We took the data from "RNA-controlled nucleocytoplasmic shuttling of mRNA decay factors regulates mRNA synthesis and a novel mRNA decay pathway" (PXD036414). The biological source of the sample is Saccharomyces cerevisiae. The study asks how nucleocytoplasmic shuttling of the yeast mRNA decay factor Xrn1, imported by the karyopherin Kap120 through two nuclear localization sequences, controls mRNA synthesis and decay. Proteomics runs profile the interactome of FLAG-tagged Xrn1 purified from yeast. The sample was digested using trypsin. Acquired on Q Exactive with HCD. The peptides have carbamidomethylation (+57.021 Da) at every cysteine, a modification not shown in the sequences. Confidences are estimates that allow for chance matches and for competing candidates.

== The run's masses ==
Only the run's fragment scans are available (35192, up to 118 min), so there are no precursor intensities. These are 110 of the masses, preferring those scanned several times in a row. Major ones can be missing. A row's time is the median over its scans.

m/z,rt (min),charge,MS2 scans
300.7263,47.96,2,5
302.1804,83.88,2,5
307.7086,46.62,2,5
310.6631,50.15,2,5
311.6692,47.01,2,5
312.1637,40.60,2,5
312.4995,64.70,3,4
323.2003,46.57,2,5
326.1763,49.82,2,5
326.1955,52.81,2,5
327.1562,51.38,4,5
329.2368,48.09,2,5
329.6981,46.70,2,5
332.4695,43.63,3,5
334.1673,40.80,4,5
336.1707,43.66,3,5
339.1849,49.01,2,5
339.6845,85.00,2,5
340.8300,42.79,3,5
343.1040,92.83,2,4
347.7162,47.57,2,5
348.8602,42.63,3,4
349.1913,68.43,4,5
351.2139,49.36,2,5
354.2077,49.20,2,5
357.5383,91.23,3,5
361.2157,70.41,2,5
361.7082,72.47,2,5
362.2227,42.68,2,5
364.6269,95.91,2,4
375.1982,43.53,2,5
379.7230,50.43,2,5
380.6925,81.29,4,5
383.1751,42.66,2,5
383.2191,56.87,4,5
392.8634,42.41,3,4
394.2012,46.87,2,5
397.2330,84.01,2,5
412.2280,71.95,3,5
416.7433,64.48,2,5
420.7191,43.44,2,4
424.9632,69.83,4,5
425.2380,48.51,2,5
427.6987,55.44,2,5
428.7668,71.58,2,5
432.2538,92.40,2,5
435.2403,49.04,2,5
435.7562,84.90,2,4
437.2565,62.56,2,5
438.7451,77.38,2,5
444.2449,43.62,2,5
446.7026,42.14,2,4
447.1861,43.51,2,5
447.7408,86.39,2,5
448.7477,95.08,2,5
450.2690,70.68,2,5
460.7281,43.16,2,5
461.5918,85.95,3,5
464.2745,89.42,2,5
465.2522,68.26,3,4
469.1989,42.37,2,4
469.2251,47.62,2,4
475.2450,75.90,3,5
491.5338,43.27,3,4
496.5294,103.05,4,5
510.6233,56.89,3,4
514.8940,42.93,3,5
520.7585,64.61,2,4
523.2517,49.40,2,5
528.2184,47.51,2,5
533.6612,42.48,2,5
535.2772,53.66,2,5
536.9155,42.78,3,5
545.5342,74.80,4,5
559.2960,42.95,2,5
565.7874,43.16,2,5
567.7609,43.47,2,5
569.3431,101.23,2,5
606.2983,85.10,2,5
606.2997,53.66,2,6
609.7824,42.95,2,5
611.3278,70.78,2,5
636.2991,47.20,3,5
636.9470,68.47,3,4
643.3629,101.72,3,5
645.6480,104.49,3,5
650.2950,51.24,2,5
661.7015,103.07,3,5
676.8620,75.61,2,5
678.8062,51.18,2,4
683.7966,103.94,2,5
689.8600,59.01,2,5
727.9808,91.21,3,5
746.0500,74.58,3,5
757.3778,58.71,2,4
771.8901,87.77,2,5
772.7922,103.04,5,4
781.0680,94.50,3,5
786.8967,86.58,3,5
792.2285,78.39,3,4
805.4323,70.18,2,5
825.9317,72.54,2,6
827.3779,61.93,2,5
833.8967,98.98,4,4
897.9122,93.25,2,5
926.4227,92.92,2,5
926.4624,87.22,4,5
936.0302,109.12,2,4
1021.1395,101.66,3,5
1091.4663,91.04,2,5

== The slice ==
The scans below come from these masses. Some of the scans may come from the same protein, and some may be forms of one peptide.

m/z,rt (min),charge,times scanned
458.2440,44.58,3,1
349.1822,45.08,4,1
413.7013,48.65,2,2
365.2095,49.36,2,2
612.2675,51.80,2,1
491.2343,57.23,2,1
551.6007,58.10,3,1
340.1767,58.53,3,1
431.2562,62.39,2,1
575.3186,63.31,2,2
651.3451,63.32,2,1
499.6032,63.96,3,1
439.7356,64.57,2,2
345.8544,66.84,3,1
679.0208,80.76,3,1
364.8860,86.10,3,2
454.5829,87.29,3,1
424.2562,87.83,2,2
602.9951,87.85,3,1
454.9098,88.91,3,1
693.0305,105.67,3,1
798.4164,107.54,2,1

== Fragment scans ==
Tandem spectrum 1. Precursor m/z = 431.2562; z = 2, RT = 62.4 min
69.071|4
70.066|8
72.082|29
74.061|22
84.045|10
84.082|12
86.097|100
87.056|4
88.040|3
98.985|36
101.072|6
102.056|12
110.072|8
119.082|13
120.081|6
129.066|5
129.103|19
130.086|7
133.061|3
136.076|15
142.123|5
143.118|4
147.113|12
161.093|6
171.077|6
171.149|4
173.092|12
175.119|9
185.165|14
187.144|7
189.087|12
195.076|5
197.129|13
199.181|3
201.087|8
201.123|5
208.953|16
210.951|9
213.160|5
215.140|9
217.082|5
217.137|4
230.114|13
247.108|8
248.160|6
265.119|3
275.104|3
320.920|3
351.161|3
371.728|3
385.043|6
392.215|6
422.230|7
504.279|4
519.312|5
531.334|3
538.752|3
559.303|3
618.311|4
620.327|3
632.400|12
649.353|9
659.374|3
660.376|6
Best match: TQLSAITK (95%)
What each peak is:
74.061 a1
84.045 imm Q-NH3
84.082 imm K-NH3
86.097 imm L/I
101.072 imm Q
129.103 y1-H2O
130.086 y1-NH3
147.113 y1
230.114 b2
248.160 y2
371.728 y7-H2O(2+)
519.312 y5
632.400 y6

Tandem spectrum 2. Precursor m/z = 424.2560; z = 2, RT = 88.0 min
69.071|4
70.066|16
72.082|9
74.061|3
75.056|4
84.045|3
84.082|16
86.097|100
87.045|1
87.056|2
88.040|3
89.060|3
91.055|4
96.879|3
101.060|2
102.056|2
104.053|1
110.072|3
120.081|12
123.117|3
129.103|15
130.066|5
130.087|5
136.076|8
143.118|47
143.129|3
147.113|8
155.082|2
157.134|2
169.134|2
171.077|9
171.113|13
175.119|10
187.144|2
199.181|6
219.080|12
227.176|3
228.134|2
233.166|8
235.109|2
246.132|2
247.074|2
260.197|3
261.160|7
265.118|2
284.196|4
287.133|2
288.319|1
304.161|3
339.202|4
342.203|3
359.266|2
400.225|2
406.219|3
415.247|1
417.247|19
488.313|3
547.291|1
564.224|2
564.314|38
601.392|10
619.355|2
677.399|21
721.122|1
Best match: GIIFIER (98%)
What each peak is:
84.045 imm E-H2O
86.097 imm L/I
102.056 imm E
120.081 imm F
143.118 a2
171.113 b2
175.119 y1
199.181 int(II-CO)
227.176 int(II)
233.166 int(IF-CO)
261.160 int(IF)
284.196 b3
287.133 y2-NH3
304.161 y2
339.202 y5(2+)
415.247 precursor-H2O(2+)
417.247 y3
547.291 y4-NH3
564.314 y4
677.399 y5

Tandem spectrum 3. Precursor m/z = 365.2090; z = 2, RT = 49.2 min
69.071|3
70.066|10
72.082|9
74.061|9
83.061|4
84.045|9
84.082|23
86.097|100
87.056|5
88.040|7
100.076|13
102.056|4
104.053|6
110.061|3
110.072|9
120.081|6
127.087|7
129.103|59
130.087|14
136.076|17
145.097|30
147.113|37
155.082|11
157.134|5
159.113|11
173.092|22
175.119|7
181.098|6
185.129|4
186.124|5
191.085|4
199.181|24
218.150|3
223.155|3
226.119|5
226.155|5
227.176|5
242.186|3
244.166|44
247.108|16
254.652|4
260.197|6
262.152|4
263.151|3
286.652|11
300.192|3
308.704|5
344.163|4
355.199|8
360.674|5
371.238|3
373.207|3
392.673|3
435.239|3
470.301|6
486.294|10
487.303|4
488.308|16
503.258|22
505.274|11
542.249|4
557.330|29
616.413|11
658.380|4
Best match: ATALEPK (90%)
What each peak is:
70.066 imm P
74.061 imm T
84.045 imm E-H2O
84.082 imm K-NH3
86.097 imm L/I
102.056 imm E
129.103 y1-H2O
130.087 y1-NH3
145.097 a2
147.113 y1
155.082 b2-H2O
157.134 int(AL-CO)
173.092 b2
185.129 int(AL)
226.119 b3-H2O
226.155 y2-H2O
244.166 y2
355.199 y3-H2O
373.207 y3
486.294 y4
557.330 y5
658.380 y6

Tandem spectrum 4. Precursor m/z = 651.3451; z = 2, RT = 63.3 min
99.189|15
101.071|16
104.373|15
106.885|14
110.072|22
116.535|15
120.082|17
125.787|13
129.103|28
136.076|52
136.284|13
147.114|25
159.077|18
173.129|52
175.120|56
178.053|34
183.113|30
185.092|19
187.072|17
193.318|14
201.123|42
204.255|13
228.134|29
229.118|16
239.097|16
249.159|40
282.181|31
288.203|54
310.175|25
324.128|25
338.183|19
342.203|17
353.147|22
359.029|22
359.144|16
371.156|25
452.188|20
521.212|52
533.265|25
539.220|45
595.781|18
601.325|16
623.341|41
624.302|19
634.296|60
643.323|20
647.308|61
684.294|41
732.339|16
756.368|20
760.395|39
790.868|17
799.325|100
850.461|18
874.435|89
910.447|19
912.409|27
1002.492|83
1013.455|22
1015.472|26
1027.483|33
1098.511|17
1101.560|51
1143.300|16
Best match: VTVQNLNETQR (99%)
What each peak is:
101.071 imm Q
173.129 a2
175.120 y1
183.113 b2-H2O
201.123 b2
282.181 b3-H2O
533.265 y4
647.308 y5
760.395 y6
874.435 y7
1002.492 y8
1101.560 y9

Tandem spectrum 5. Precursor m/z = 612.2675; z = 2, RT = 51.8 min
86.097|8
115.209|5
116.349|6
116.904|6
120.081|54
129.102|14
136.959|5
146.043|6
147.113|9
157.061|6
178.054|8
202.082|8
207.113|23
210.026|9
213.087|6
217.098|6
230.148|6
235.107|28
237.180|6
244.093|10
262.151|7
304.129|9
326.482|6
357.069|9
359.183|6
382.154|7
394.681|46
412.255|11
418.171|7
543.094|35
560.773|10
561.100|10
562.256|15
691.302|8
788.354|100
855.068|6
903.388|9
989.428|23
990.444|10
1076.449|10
Best match: FSSNPENGESR (99%)
What each peak is:
120.081 imm F
202.082 int(SN)
207.113 a2
217.098 b2-H2O
235.107 b2
244.093 int(EN)
262.151 y2
304.129 b3-H2O
394.681 y7(2+)
418.171 b4-H2O
562.256 y5
691.302 y6
788.354 y7
989.428 y9
1076.449 y10

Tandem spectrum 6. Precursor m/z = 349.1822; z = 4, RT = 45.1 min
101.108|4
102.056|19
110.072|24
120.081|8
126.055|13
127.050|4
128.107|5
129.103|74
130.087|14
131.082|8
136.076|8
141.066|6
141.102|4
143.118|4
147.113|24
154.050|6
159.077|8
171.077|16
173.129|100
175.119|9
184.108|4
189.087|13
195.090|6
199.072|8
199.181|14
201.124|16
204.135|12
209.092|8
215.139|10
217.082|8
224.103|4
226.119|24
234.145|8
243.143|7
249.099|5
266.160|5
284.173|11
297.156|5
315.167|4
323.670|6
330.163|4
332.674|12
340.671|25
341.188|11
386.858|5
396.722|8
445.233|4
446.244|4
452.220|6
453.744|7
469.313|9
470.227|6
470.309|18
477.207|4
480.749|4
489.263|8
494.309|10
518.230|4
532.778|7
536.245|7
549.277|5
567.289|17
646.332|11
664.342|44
Best match: SLESANKPPEGHK (99%)
What each peak is:
101.108 imm K
102.056 imm E
110.072 imm H
129.103 y1-H2O
130.087 y1-NH3
131.082 int(SA-CO)
141.066 int(SA-H2O)
147.113 y1
159.077 int(SA)
173.129 a2
189.087 int(ES-CO)
199.072 int(ES-H2O)
201.124 b2
217.082 int(ES)
243.143 int(NK)
266.160 y2-H2O
284.173 y2
323.670 y6-H2O(2+)
330.163 b3
332.674 y6(2+)
396.722 y7(2+)
445.233 y8-NH3(2+)
453.744 y8(2+)
480.749 y9-NH3(2+)
489.263 y9(2+)
532.778 y10(2+)
549.277 y5-H2O
567.289 y5
646.332 y6-H2O
664.342 y6

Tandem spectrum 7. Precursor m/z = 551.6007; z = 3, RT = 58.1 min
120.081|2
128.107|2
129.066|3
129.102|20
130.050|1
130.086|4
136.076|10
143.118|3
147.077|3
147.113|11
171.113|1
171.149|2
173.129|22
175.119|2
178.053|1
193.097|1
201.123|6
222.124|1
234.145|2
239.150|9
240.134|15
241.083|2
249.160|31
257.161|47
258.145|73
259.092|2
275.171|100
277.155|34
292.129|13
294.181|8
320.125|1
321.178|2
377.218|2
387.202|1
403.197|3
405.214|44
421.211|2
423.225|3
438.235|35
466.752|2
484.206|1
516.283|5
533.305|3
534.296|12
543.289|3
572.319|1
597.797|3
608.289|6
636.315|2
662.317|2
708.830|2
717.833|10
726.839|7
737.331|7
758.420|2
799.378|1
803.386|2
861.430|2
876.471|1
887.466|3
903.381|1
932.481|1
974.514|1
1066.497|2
Best match: SIEEKDTLEGTESSK (90%)
What each peak is:
129.102 y1-H2O
130.086 y1-NH3
147.113 y1
173.129 a2
201.123 b2
234.145 y2
321.178 y3
597.797 y11(2+)
608.289 y6
662.317 y12(2+)
717.833 y13-H2O(2+)
726.839 y13(2+)
737.331 y7
803.386 b7
1066.497 y10

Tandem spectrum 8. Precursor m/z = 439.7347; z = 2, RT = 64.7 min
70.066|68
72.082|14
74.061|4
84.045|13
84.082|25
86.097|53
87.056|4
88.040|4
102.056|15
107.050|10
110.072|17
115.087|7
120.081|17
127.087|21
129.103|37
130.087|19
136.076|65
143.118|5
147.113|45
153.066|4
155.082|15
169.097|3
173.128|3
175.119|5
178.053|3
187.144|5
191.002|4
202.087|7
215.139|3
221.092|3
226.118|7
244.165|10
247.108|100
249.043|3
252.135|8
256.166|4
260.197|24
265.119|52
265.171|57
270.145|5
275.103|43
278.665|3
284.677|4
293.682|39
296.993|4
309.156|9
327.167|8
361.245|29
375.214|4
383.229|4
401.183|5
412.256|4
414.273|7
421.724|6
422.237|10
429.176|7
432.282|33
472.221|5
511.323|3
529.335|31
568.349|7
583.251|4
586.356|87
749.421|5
Best match: EYGPATLK (99%)
What each peak is:
70.066 imm P
74.061 imm T
84.045 imm E-H2O
84.082 imm K-NH3
86.097 imm L/I
102.056 a1
127.087 int(GP-CO)
129.103 y1-H2O
130.087 y1-NH3
136.076 imm Y
147.113 y1
155.082 int(GP)
169.097 int(PA)
187.144 int(TL-CO)
215.139 int(TL)
221.092 int(YG)
226.118 int(GPA)
252.135 int(PAT-H2O)
256.166 y5-H2O(2+)
260.197 y2
265.119 a2
265.171 y5(2+)
270.145 int(PAT)
275.103 b2-H2O
284.677 y6-H2O(2+)
293.682 y6(2+)
327.167 int(GPAT)
361.245 y3
375.214 y7(2+)
383.229 int(PATL)
414.273 y4-H2O
429.176 b4-H2O
432.282 y4
511.323 y5-H2O
529.335 y5
568.349 y6-H2O
586.356 y6
749.421 y7

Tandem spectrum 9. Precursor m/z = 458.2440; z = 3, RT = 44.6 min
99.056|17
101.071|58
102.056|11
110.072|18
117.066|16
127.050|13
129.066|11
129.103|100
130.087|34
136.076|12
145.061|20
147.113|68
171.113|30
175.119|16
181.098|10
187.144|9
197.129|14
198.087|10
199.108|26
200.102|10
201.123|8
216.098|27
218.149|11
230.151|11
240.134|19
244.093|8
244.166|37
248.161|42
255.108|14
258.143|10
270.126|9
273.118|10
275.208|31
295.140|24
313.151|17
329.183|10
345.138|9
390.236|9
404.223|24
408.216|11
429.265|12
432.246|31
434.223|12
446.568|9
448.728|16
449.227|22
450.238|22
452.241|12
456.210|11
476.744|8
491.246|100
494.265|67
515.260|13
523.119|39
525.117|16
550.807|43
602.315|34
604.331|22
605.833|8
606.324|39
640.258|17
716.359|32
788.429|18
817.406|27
Best match: GSQIAQNNKPSTK (99%)
What each peak is:
101.071 imm Q
117.066 a2
127.050 b2-H2O
129.103 y1-H2O
130.087 y1-NH3
145.061 b2
147.113 y1
230.151 y2-H2O
248.161 y2
255.108 b3-H2O
273.118 b3
329.183 y6-NH3(2+)
432.246 y4
450.238 y8-NH3(2+)
452.241 precursor-H2O(3+)
494.265 y9(2+)
550.807 y10(2+)
605.833 y11-H2O(2+)
606.324 y11-NH3(2+)
788.429 y7

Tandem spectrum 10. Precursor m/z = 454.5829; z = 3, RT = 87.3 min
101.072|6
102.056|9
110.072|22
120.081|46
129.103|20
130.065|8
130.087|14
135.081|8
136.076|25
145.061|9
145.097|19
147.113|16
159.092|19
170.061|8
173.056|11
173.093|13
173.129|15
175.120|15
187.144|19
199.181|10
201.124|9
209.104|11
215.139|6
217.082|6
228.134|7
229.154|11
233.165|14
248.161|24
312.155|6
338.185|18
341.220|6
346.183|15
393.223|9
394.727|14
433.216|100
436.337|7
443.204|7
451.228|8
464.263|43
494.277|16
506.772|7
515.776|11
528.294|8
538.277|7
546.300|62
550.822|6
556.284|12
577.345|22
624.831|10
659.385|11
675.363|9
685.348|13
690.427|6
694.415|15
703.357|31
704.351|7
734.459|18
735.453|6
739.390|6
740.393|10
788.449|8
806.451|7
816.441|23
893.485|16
Best match: LFAHSFILSNGR (99%)
What each peak is:
110.072 imm H
120.081 imm F
173.129 int(LS-CO)
175.120 y1
201.124 int(LS)
209.104 int(AH)
233.165 a2
346.183 y3
394.727 y7-H2O(2+)
433.216 y4
443.204 int(FAHS)
506.772 y9-H2O(2+)
515.776 y9(2+)
528.294 y5-H2O
538.277 b5-H2O
546.300 y5
556.284 b5
624.831 y11(2+)
659.385 y6
675.363 a6
685.348 b6-H2O
703.357 b6
788.449 y7-H2O
806.451 y7
816.441 b7
893.485 y8

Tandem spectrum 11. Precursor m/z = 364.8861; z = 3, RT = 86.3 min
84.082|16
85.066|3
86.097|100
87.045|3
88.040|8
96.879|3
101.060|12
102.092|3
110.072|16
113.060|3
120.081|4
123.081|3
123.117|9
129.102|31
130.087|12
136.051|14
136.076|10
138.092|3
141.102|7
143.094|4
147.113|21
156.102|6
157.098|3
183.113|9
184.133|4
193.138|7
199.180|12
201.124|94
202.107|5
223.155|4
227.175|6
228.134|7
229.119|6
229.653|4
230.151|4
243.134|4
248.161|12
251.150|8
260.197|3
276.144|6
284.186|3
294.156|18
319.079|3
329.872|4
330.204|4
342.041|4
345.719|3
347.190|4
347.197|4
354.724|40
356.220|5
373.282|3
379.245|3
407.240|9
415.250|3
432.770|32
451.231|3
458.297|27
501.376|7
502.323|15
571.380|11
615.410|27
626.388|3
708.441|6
Best match: DLGVHLPLTK (99%)
What each peak is:
84.082 imm K-NH3
86.097 imm L/I
88.040 a1
110.072 imm H
129.102 y1-H2O
130.087 y1-NH3
147.113 y1
157.098 int(GV)
201.124 a2
223.155 int(HL-CO)
229.119 b2
229.653 y4(2+)
230.151 y2-H2O
248.161 y2
251.150 int(HL)
294.156 int(GVH)
345.719 y6-H2O(2+)
354.724 y6(2+)
407.240 int(LGVH)
432.770 y8(2+)
458.297 y4
571.380 y5
708.441 y6

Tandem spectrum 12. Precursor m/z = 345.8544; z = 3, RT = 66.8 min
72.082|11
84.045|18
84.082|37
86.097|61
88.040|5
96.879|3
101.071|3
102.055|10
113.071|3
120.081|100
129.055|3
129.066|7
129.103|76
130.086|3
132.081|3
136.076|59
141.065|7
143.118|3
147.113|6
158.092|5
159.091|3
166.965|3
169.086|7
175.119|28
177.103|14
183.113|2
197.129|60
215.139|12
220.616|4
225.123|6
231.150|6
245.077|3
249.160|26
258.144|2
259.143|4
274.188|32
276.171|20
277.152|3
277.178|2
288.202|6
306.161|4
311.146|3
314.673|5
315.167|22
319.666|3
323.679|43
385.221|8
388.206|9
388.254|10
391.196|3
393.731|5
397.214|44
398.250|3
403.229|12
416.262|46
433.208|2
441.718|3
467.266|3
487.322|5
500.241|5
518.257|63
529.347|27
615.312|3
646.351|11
Best match: ELFKDEVR (99%)
What each peak is:
72.082 imm V
84.045 imm E-H2O
84.082 imm K-NH3
86.097 imm L/I
88.040 imm D
102.055 a1
120.081 imm F
158.092 y1-NH3
175.119 y1
215.139 a2
225.123 b2-H2O
245.077 int(DE)
274.188 y2
276.171 int(FK)
314.673 y5-H2O(2+)
315.167 y5-NH3(2+)
323.679 y5(2+)
385.221 y3-H2O
388.206 y6-H2O(2+)
391.196 int(FKD)
397.214 y6(2+)
403.229 y3
518.257 y4
615.312 b5-H2O
646.351 y5

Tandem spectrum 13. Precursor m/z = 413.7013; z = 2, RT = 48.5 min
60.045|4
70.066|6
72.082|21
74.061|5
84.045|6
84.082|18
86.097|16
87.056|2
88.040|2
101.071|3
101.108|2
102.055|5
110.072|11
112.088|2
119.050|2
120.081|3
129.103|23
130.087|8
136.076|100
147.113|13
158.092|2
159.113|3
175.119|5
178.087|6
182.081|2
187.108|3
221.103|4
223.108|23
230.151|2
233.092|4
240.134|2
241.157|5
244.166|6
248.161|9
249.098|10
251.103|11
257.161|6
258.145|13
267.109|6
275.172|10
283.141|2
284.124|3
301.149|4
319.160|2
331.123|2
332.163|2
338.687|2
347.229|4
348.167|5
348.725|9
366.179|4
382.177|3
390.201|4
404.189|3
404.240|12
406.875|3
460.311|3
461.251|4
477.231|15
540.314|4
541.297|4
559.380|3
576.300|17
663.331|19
Best match: YSVSDQK (99%)
What each peak is:
60.045 imm S
72.082 imm V
84.045 imm Q-NH3
84.082 imm K-NH3
88.040 imm D
101.071 imm Q
101.108 imm K
129.103 y1-H2O
130.087 y1-NH3
136.076 imm Y
147.113 y1
159.113 int(SV-CO)
187.108 int(SV)
223.108 a2
233.092 b2-H2O
251.103 b2
257.161 y2-H2O
258.145 y2-NH3
275.172 y2
331.123 int(SDQ)
390.201 y3
477.231 y4
576.300 y5
663.331 y6

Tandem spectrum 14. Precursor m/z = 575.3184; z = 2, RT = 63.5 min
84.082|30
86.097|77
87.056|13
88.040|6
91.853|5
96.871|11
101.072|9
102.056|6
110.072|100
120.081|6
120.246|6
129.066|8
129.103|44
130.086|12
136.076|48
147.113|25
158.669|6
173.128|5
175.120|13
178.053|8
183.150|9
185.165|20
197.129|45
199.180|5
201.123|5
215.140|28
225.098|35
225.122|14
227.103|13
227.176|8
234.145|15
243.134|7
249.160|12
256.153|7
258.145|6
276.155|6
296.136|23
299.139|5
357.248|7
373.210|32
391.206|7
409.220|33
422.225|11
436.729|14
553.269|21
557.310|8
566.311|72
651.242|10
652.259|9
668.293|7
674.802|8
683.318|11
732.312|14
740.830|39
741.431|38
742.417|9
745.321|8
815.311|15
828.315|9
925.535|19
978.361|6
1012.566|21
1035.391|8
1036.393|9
Best match: HSAIPLGTPEK (99%)
What each peak is:
84.082 imm K-NH3
86.097 imm L/I
102.056 imm E
110.072 imm H
129.103 y1-H2O
130.086 y1-NH3
147.113 y1
225.098 b2
227.103 int(PE)
258.145 y2-H2O
276.155 y2
296.136 b3
373.210 y3
391.206 b4-H2O
409.220 b4
566.311 precursor-H2O(2+)
925.535 y9
1012.566 y10

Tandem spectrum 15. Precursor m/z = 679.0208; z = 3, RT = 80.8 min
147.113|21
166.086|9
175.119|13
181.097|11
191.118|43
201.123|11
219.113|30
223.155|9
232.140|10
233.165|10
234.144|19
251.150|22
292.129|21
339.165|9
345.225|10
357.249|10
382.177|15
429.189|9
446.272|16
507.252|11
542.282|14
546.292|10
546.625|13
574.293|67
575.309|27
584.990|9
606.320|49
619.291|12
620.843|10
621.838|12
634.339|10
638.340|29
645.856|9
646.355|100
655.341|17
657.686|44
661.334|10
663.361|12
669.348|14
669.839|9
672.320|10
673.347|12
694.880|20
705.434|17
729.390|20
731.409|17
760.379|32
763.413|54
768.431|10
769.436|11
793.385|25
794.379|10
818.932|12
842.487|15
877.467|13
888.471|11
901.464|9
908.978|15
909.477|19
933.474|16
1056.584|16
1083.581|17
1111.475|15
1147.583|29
Best match: AFYQHLKPGSLM[Oxidation]AETIGR (99%)
What each peak is:
175.119 y1
191.118 a2
201.123 int(SL)
219.113 b2
223.155 int(HL-CO)
232.140 y2
251.150 int(HL)
292.129 int(YQ)
345.225 y3
382.177 b3
429.189 int(YQH)
446.272 y4
574.293 y11(2+)
575.309 y5
606.320 y16(3+)
621.838 b11(2+)
638.340 y12(2+)
646.355 y6
655.341 y17(3+)
657.686 precursor-CH4SO(3+)
673.347 precursor-NH3(3+)
694.880 y13(2+)
729.390 y7-CH4SO
731.409 y14-CH4SO(2+)
760.379 b6
763.413 y14(2+)
793.385 y7
818.932 y15-NH3(2+)
888.471 b7
908.978 y16(2+)
909.477 y16(2+) 13C
1083.581 y11-CH4SO
1147.583 y11

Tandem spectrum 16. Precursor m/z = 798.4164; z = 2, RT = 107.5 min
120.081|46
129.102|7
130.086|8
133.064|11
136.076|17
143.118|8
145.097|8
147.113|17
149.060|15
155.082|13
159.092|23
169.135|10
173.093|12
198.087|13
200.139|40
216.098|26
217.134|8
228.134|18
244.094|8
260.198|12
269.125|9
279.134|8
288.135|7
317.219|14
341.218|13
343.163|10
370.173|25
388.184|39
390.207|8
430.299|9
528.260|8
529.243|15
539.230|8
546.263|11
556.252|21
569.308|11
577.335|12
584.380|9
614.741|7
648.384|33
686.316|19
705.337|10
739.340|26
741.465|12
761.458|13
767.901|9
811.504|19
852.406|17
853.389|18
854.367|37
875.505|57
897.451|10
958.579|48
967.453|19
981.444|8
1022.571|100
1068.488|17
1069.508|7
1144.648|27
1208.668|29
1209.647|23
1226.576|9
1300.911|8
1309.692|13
Best match: ATNTWFNLAM[Oxidation]LGLK (99%)
What each peak is:
120.081 imm F
129.102 y1-H2O
130.086 y1-NH3
145.097 a2
147.113 y1
155.082 b2-H2O
159.092 imm W
173.093 b2
198.087 int(TN-H2O)
200.139 int(NL-CO)
216.098 int(TN)
228.134 int(NL)
260.198 y2
269.125 b3-H2O
288.135 int(TW)
317.219 y3
370.173 b4-H2O
388.184 b4
430.299 y4
556.252 b5-H2O
577.335 y5
584.380 y6-CH4SO
648.384 y6
761.458 y7
811.504 y8-CH4SO
875.505 y8
1022.571 y9
1144.648 y10-CH4SO
1208.668 y10
1309.692 y11

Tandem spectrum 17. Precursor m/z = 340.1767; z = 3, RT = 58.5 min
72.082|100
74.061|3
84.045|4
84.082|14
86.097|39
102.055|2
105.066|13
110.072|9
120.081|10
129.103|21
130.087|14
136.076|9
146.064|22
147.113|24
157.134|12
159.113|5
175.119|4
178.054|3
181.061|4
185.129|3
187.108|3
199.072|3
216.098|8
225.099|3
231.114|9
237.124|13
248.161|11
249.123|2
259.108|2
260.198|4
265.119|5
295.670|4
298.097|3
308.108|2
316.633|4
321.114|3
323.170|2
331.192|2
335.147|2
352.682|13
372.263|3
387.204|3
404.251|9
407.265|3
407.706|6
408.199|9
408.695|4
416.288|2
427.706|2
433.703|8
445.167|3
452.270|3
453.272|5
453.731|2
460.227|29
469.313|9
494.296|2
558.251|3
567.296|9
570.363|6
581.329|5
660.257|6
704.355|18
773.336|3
Best match: VSQHCFIK (99%)
What each peak is:
72.082 imm V
74.061 y1(2+)
84.045 imm Q-NH3
84.082 imm K-NH3
86.097 imm L/I
110.072 imm H
120.081 imm F
129.103 y1-H2O
130.087 y1-NH3
147.113 y1
159.113 a2
187.108 b2
216.098 int(SQ)
260.198 y2
298.097 int(HC)
308.108 int(CF)
352.682 y5(2+)
407.265 y3
408.199 y6-NH3(2+)
427.706 b7-H2O(2+)
445.167 int(HCF)
460.227 y7(2+)
558.251 int(HCFI)
567.296 y4
704.355 y5

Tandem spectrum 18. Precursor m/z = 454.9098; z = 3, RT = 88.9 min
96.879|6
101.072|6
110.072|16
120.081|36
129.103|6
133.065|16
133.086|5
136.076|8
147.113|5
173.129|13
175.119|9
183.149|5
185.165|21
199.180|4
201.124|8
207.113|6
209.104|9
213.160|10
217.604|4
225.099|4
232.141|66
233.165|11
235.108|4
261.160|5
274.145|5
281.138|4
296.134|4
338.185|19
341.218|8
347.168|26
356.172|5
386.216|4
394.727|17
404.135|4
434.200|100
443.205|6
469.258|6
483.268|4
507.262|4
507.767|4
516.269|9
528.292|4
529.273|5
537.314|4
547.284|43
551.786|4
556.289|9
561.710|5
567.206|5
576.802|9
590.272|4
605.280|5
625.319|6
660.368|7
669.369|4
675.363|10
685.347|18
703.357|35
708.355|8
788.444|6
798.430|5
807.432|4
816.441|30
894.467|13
Relative to scan 10, this peptide measures about 0.98 Da heavier. Recurring here: scan 10's b5, b6, b7 and y1. Moved by the same mass: that scan's y3 to 347.168, y4 to 434.200, y5 to 547.284, y6 to 660.368, y7 to 807.432.
Best match: LFAHSFILSN[Deamidated]GR (99%)
What each peak is:
110.072 imm H
120.081 imm F
173.129 int(LS-CO)
175.119 y1
201.124 int(LS)
207.113 int(SF-CO)
209.104 int(AH)
217.604 y4(2+)
225.099 int(HS)
232.141 y2
233.165 a2
235.108 int(SF)
261.160 b2
274.145 y5(2+)
296.134 int(AHS)
347.168 y3
356.172 int(FAH)
434.200 y4
443.205 int(FAHS)
469.258 b4
507.262 y9-H2O(2+)
507.767 y9-H2O(2+) 13C
516.269 y9(2+)
528.292 a5
529.273 y5-H2O
547.284 y5
551.786 y10(2+)
556.289 b5
625.319 y11(2+)
660.368 y6
675.363 a6
685.347 b6-H2O
703.357 b6
788.444 a7
798.430 b7-H2O
807.432 y7
816.441 b7
894.467 y8

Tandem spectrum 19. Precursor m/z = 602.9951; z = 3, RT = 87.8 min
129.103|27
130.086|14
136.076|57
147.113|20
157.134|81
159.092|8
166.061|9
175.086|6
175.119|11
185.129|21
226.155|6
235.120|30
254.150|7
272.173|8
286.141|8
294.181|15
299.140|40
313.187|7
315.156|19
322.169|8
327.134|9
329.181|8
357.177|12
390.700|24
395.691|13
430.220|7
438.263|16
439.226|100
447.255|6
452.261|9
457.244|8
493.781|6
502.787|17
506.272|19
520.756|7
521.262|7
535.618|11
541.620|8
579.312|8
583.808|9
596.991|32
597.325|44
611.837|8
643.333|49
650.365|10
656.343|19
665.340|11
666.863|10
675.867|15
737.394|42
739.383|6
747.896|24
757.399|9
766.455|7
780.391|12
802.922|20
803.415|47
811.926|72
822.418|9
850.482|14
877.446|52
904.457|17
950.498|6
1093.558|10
Best match: AIQLRPSHTFAQYFK (99%)
What each peak is:
129.103 y1-H2O
130.086 y1-NH3
136.076 imm Y
147.113 y1
157.134 a2
185.129 b2
294.181 y2
313.187 b3
452.261 b8(2+)
457.244 y3
493.781 b9-H2O(2+)
502.787 b9(2+)
521.262 y8(2+)
541.620 y13(3+)
579.312 y14(3+)
596.991 precursor-H2O(3+)
597.325 precursor-H2O(3+) 13C
611.837 b11(2+)
656.343 y5
666.863 b12-H2O(2+)
675.867 b12(2+)
739.383 y12-NH3(2+)
747.896 y12(2+)
757.399 b13(2+)
766.455 b7
802.922 y13-H2O(2+)
803.415 y6
811.926 y13(2+)
822.418 b14-NH3(2+)
904.457 y7
Likely co-fragmented peptide: IGDAISFVTQR [z=2] - y1 175.119, b3 286.141, b4 357.177, y5 650.365, y6 737.394, y7 850.482, y10 1093.558

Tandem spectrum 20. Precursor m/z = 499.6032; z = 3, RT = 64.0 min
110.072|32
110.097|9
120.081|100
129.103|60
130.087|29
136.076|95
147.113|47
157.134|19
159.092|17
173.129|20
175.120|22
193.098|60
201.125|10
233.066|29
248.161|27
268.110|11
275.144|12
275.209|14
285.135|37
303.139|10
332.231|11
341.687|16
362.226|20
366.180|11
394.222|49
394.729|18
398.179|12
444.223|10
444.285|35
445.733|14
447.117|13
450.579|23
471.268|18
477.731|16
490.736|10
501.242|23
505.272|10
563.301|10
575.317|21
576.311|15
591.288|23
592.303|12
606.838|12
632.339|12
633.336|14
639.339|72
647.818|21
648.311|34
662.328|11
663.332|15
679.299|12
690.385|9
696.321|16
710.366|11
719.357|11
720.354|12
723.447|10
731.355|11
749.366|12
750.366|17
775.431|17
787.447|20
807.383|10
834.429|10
Best match: FHKPEAPM[Oxidation]VPVTK (99%)
What each peak is:
110.072 imm H
120.081 imm F
129.103 y1-H2O
130.087 y1-NH3
147.113 y1
248.161 y2
285.135 b2
362.226 y7-CH4SO(2+)
394.222 y7(2+)
444.285 y4
450.579 y12(3+)
477.731 b8(2+)
606.838 y11(2+)
690.385 y6
710.366 b6
723.447 y7-CH4SO
787.447 y7

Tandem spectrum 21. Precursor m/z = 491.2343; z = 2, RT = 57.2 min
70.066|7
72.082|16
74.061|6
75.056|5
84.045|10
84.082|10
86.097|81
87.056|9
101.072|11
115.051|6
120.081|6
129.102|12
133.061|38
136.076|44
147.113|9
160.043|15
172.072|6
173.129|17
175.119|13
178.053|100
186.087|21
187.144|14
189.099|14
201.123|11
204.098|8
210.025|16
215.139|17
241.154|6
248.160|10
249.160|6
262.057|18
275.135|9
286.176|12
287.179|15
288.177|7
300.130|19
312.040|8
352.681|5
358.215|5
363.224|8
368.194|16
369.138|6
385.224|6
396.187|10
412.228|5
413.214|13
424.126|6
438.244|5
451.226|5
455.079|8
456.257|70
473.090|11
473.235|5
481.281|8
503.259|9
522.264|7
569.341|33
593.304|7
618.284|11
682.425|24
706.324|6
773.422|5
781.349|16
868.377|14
Best match: ISYDEAQR (99%)
What each peak is:
84.045 imm E-H2O
86.097 imm L/I
101.072 imm Q
136.076 imm Y
173.129 a2
175.119 y1
201.123 b2
503.259 y4
618.284 y5
781.349 y6
868.377 y7

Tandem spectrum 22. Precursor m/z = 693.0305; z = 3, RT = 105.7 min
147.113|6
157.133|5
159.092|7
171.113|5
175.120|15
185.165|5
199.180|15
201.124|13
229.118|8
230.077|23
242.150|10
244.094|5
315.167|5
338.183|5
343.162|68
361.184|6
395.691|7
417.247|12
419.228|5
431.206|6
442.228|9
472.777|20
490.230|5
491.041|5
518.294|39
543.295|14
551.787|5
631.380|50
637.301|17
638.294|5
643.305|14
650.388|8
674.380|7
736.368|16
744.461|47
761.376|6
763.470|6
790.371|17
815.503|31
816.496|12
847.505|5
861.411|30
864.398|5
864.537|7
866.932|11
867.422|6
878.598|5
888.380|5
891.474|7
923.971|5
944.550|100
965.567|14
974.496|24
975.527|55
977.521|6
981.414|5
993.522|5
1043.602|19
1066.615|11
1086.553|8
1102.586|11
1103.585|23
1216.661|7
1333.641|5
Best match: KSPDSQFALQCALLTLER (99%)
What each peak is:
175.120 y1
242.150 int(LQ)
395.691 b7(2+)
417.247 y3
431.206 b8(2+)
518.294 y4
543.295 y9-H2O(2+)
551.787 b10(2+)
631.380 y5
643.305 b6
744.461 y6
790.371 b7
815.503 y7
861.411 b8
974.496 b9
975.527 y8
1086.553 y9-NH3
1103.585 y9
1216.661 y10
1333.641 b12

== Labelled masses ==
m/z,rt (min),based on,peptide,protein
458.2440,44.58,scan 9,GSQIAQNNKPSTK,SEG1
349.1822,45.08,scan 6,SLESANKPPEGHK,SKI3
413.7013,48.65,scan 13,YSVSDQK,SKI3
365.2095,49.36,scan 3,ATALEPK,SKI3
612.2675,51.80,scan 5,FSSNPENGESR,SEG1
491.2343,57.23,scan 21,ISYDEAQR,SEG1
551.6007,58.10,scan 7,SIEEKDTLEGTESSK,SEG1
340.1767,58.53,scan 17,VSQHCFIK,SKI3
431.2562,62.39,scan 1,TQLSAITK,YGR130C
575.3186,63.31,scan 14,HSAIPLGTPEK,SEG1
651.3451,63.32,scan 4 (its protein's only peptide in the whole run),VTVQNLNETQR,ELP4 (rests on one peptide)
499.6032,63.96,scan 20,FHKPEAPM[Oxidation]VPVTK,SEG1
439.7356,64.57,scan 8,EYGPATLK,GUA1
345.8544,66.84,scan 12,ELFKDEVR,GUA1
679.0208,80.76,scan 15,AFYQHLKPGSLM[Oxidation]AETIGR,SKI3
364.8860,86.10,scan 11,DLGVHLPLTK,SKI3
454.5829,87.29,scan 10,LFAHSFILSNGR,SKI3
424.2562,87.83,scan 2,GIIFIER,SKI3
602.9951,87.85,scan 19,AIQLRPSHTFAQYFK,SKI3
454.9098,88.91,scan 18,LFAHSFILSN[Deamidated]GR,SKI3
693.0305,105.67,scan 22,KSPDSQFALQCALLTLER,SKI3
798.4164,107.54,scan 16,ATNTWFNLAM[Oxidation]LGLK,SKI3

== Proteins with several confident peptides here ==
- Scans 2, 3, 6, 10, 11, 13, 15, 16, 17, 18, 19 and 22: 11 peptides of Superkiller protein 3 (SKI3, P17883). These scans cover residues 144-161, 336-348, 461-470, 515-521, 762-776, 929-935, 1003-1031, 1075-1086 and 1131-1148 of its 1432 residues.
- Scans 5, 7, 9, 14, 20 and 21: 6 peptides of Eisosome protein SEG1 (SEG1, Q04279). These scans cover residues 144-151, 461-475, 563-575, 668-678, 723-735 and 921-931 of its 960 residues.
- Scans 8 and 12: 2 peptides of GMP synthase [glutamine-hydrolyzing] (GUA1, P38625). These scans cover residues 110-117 and 378-385 of its 525 residues.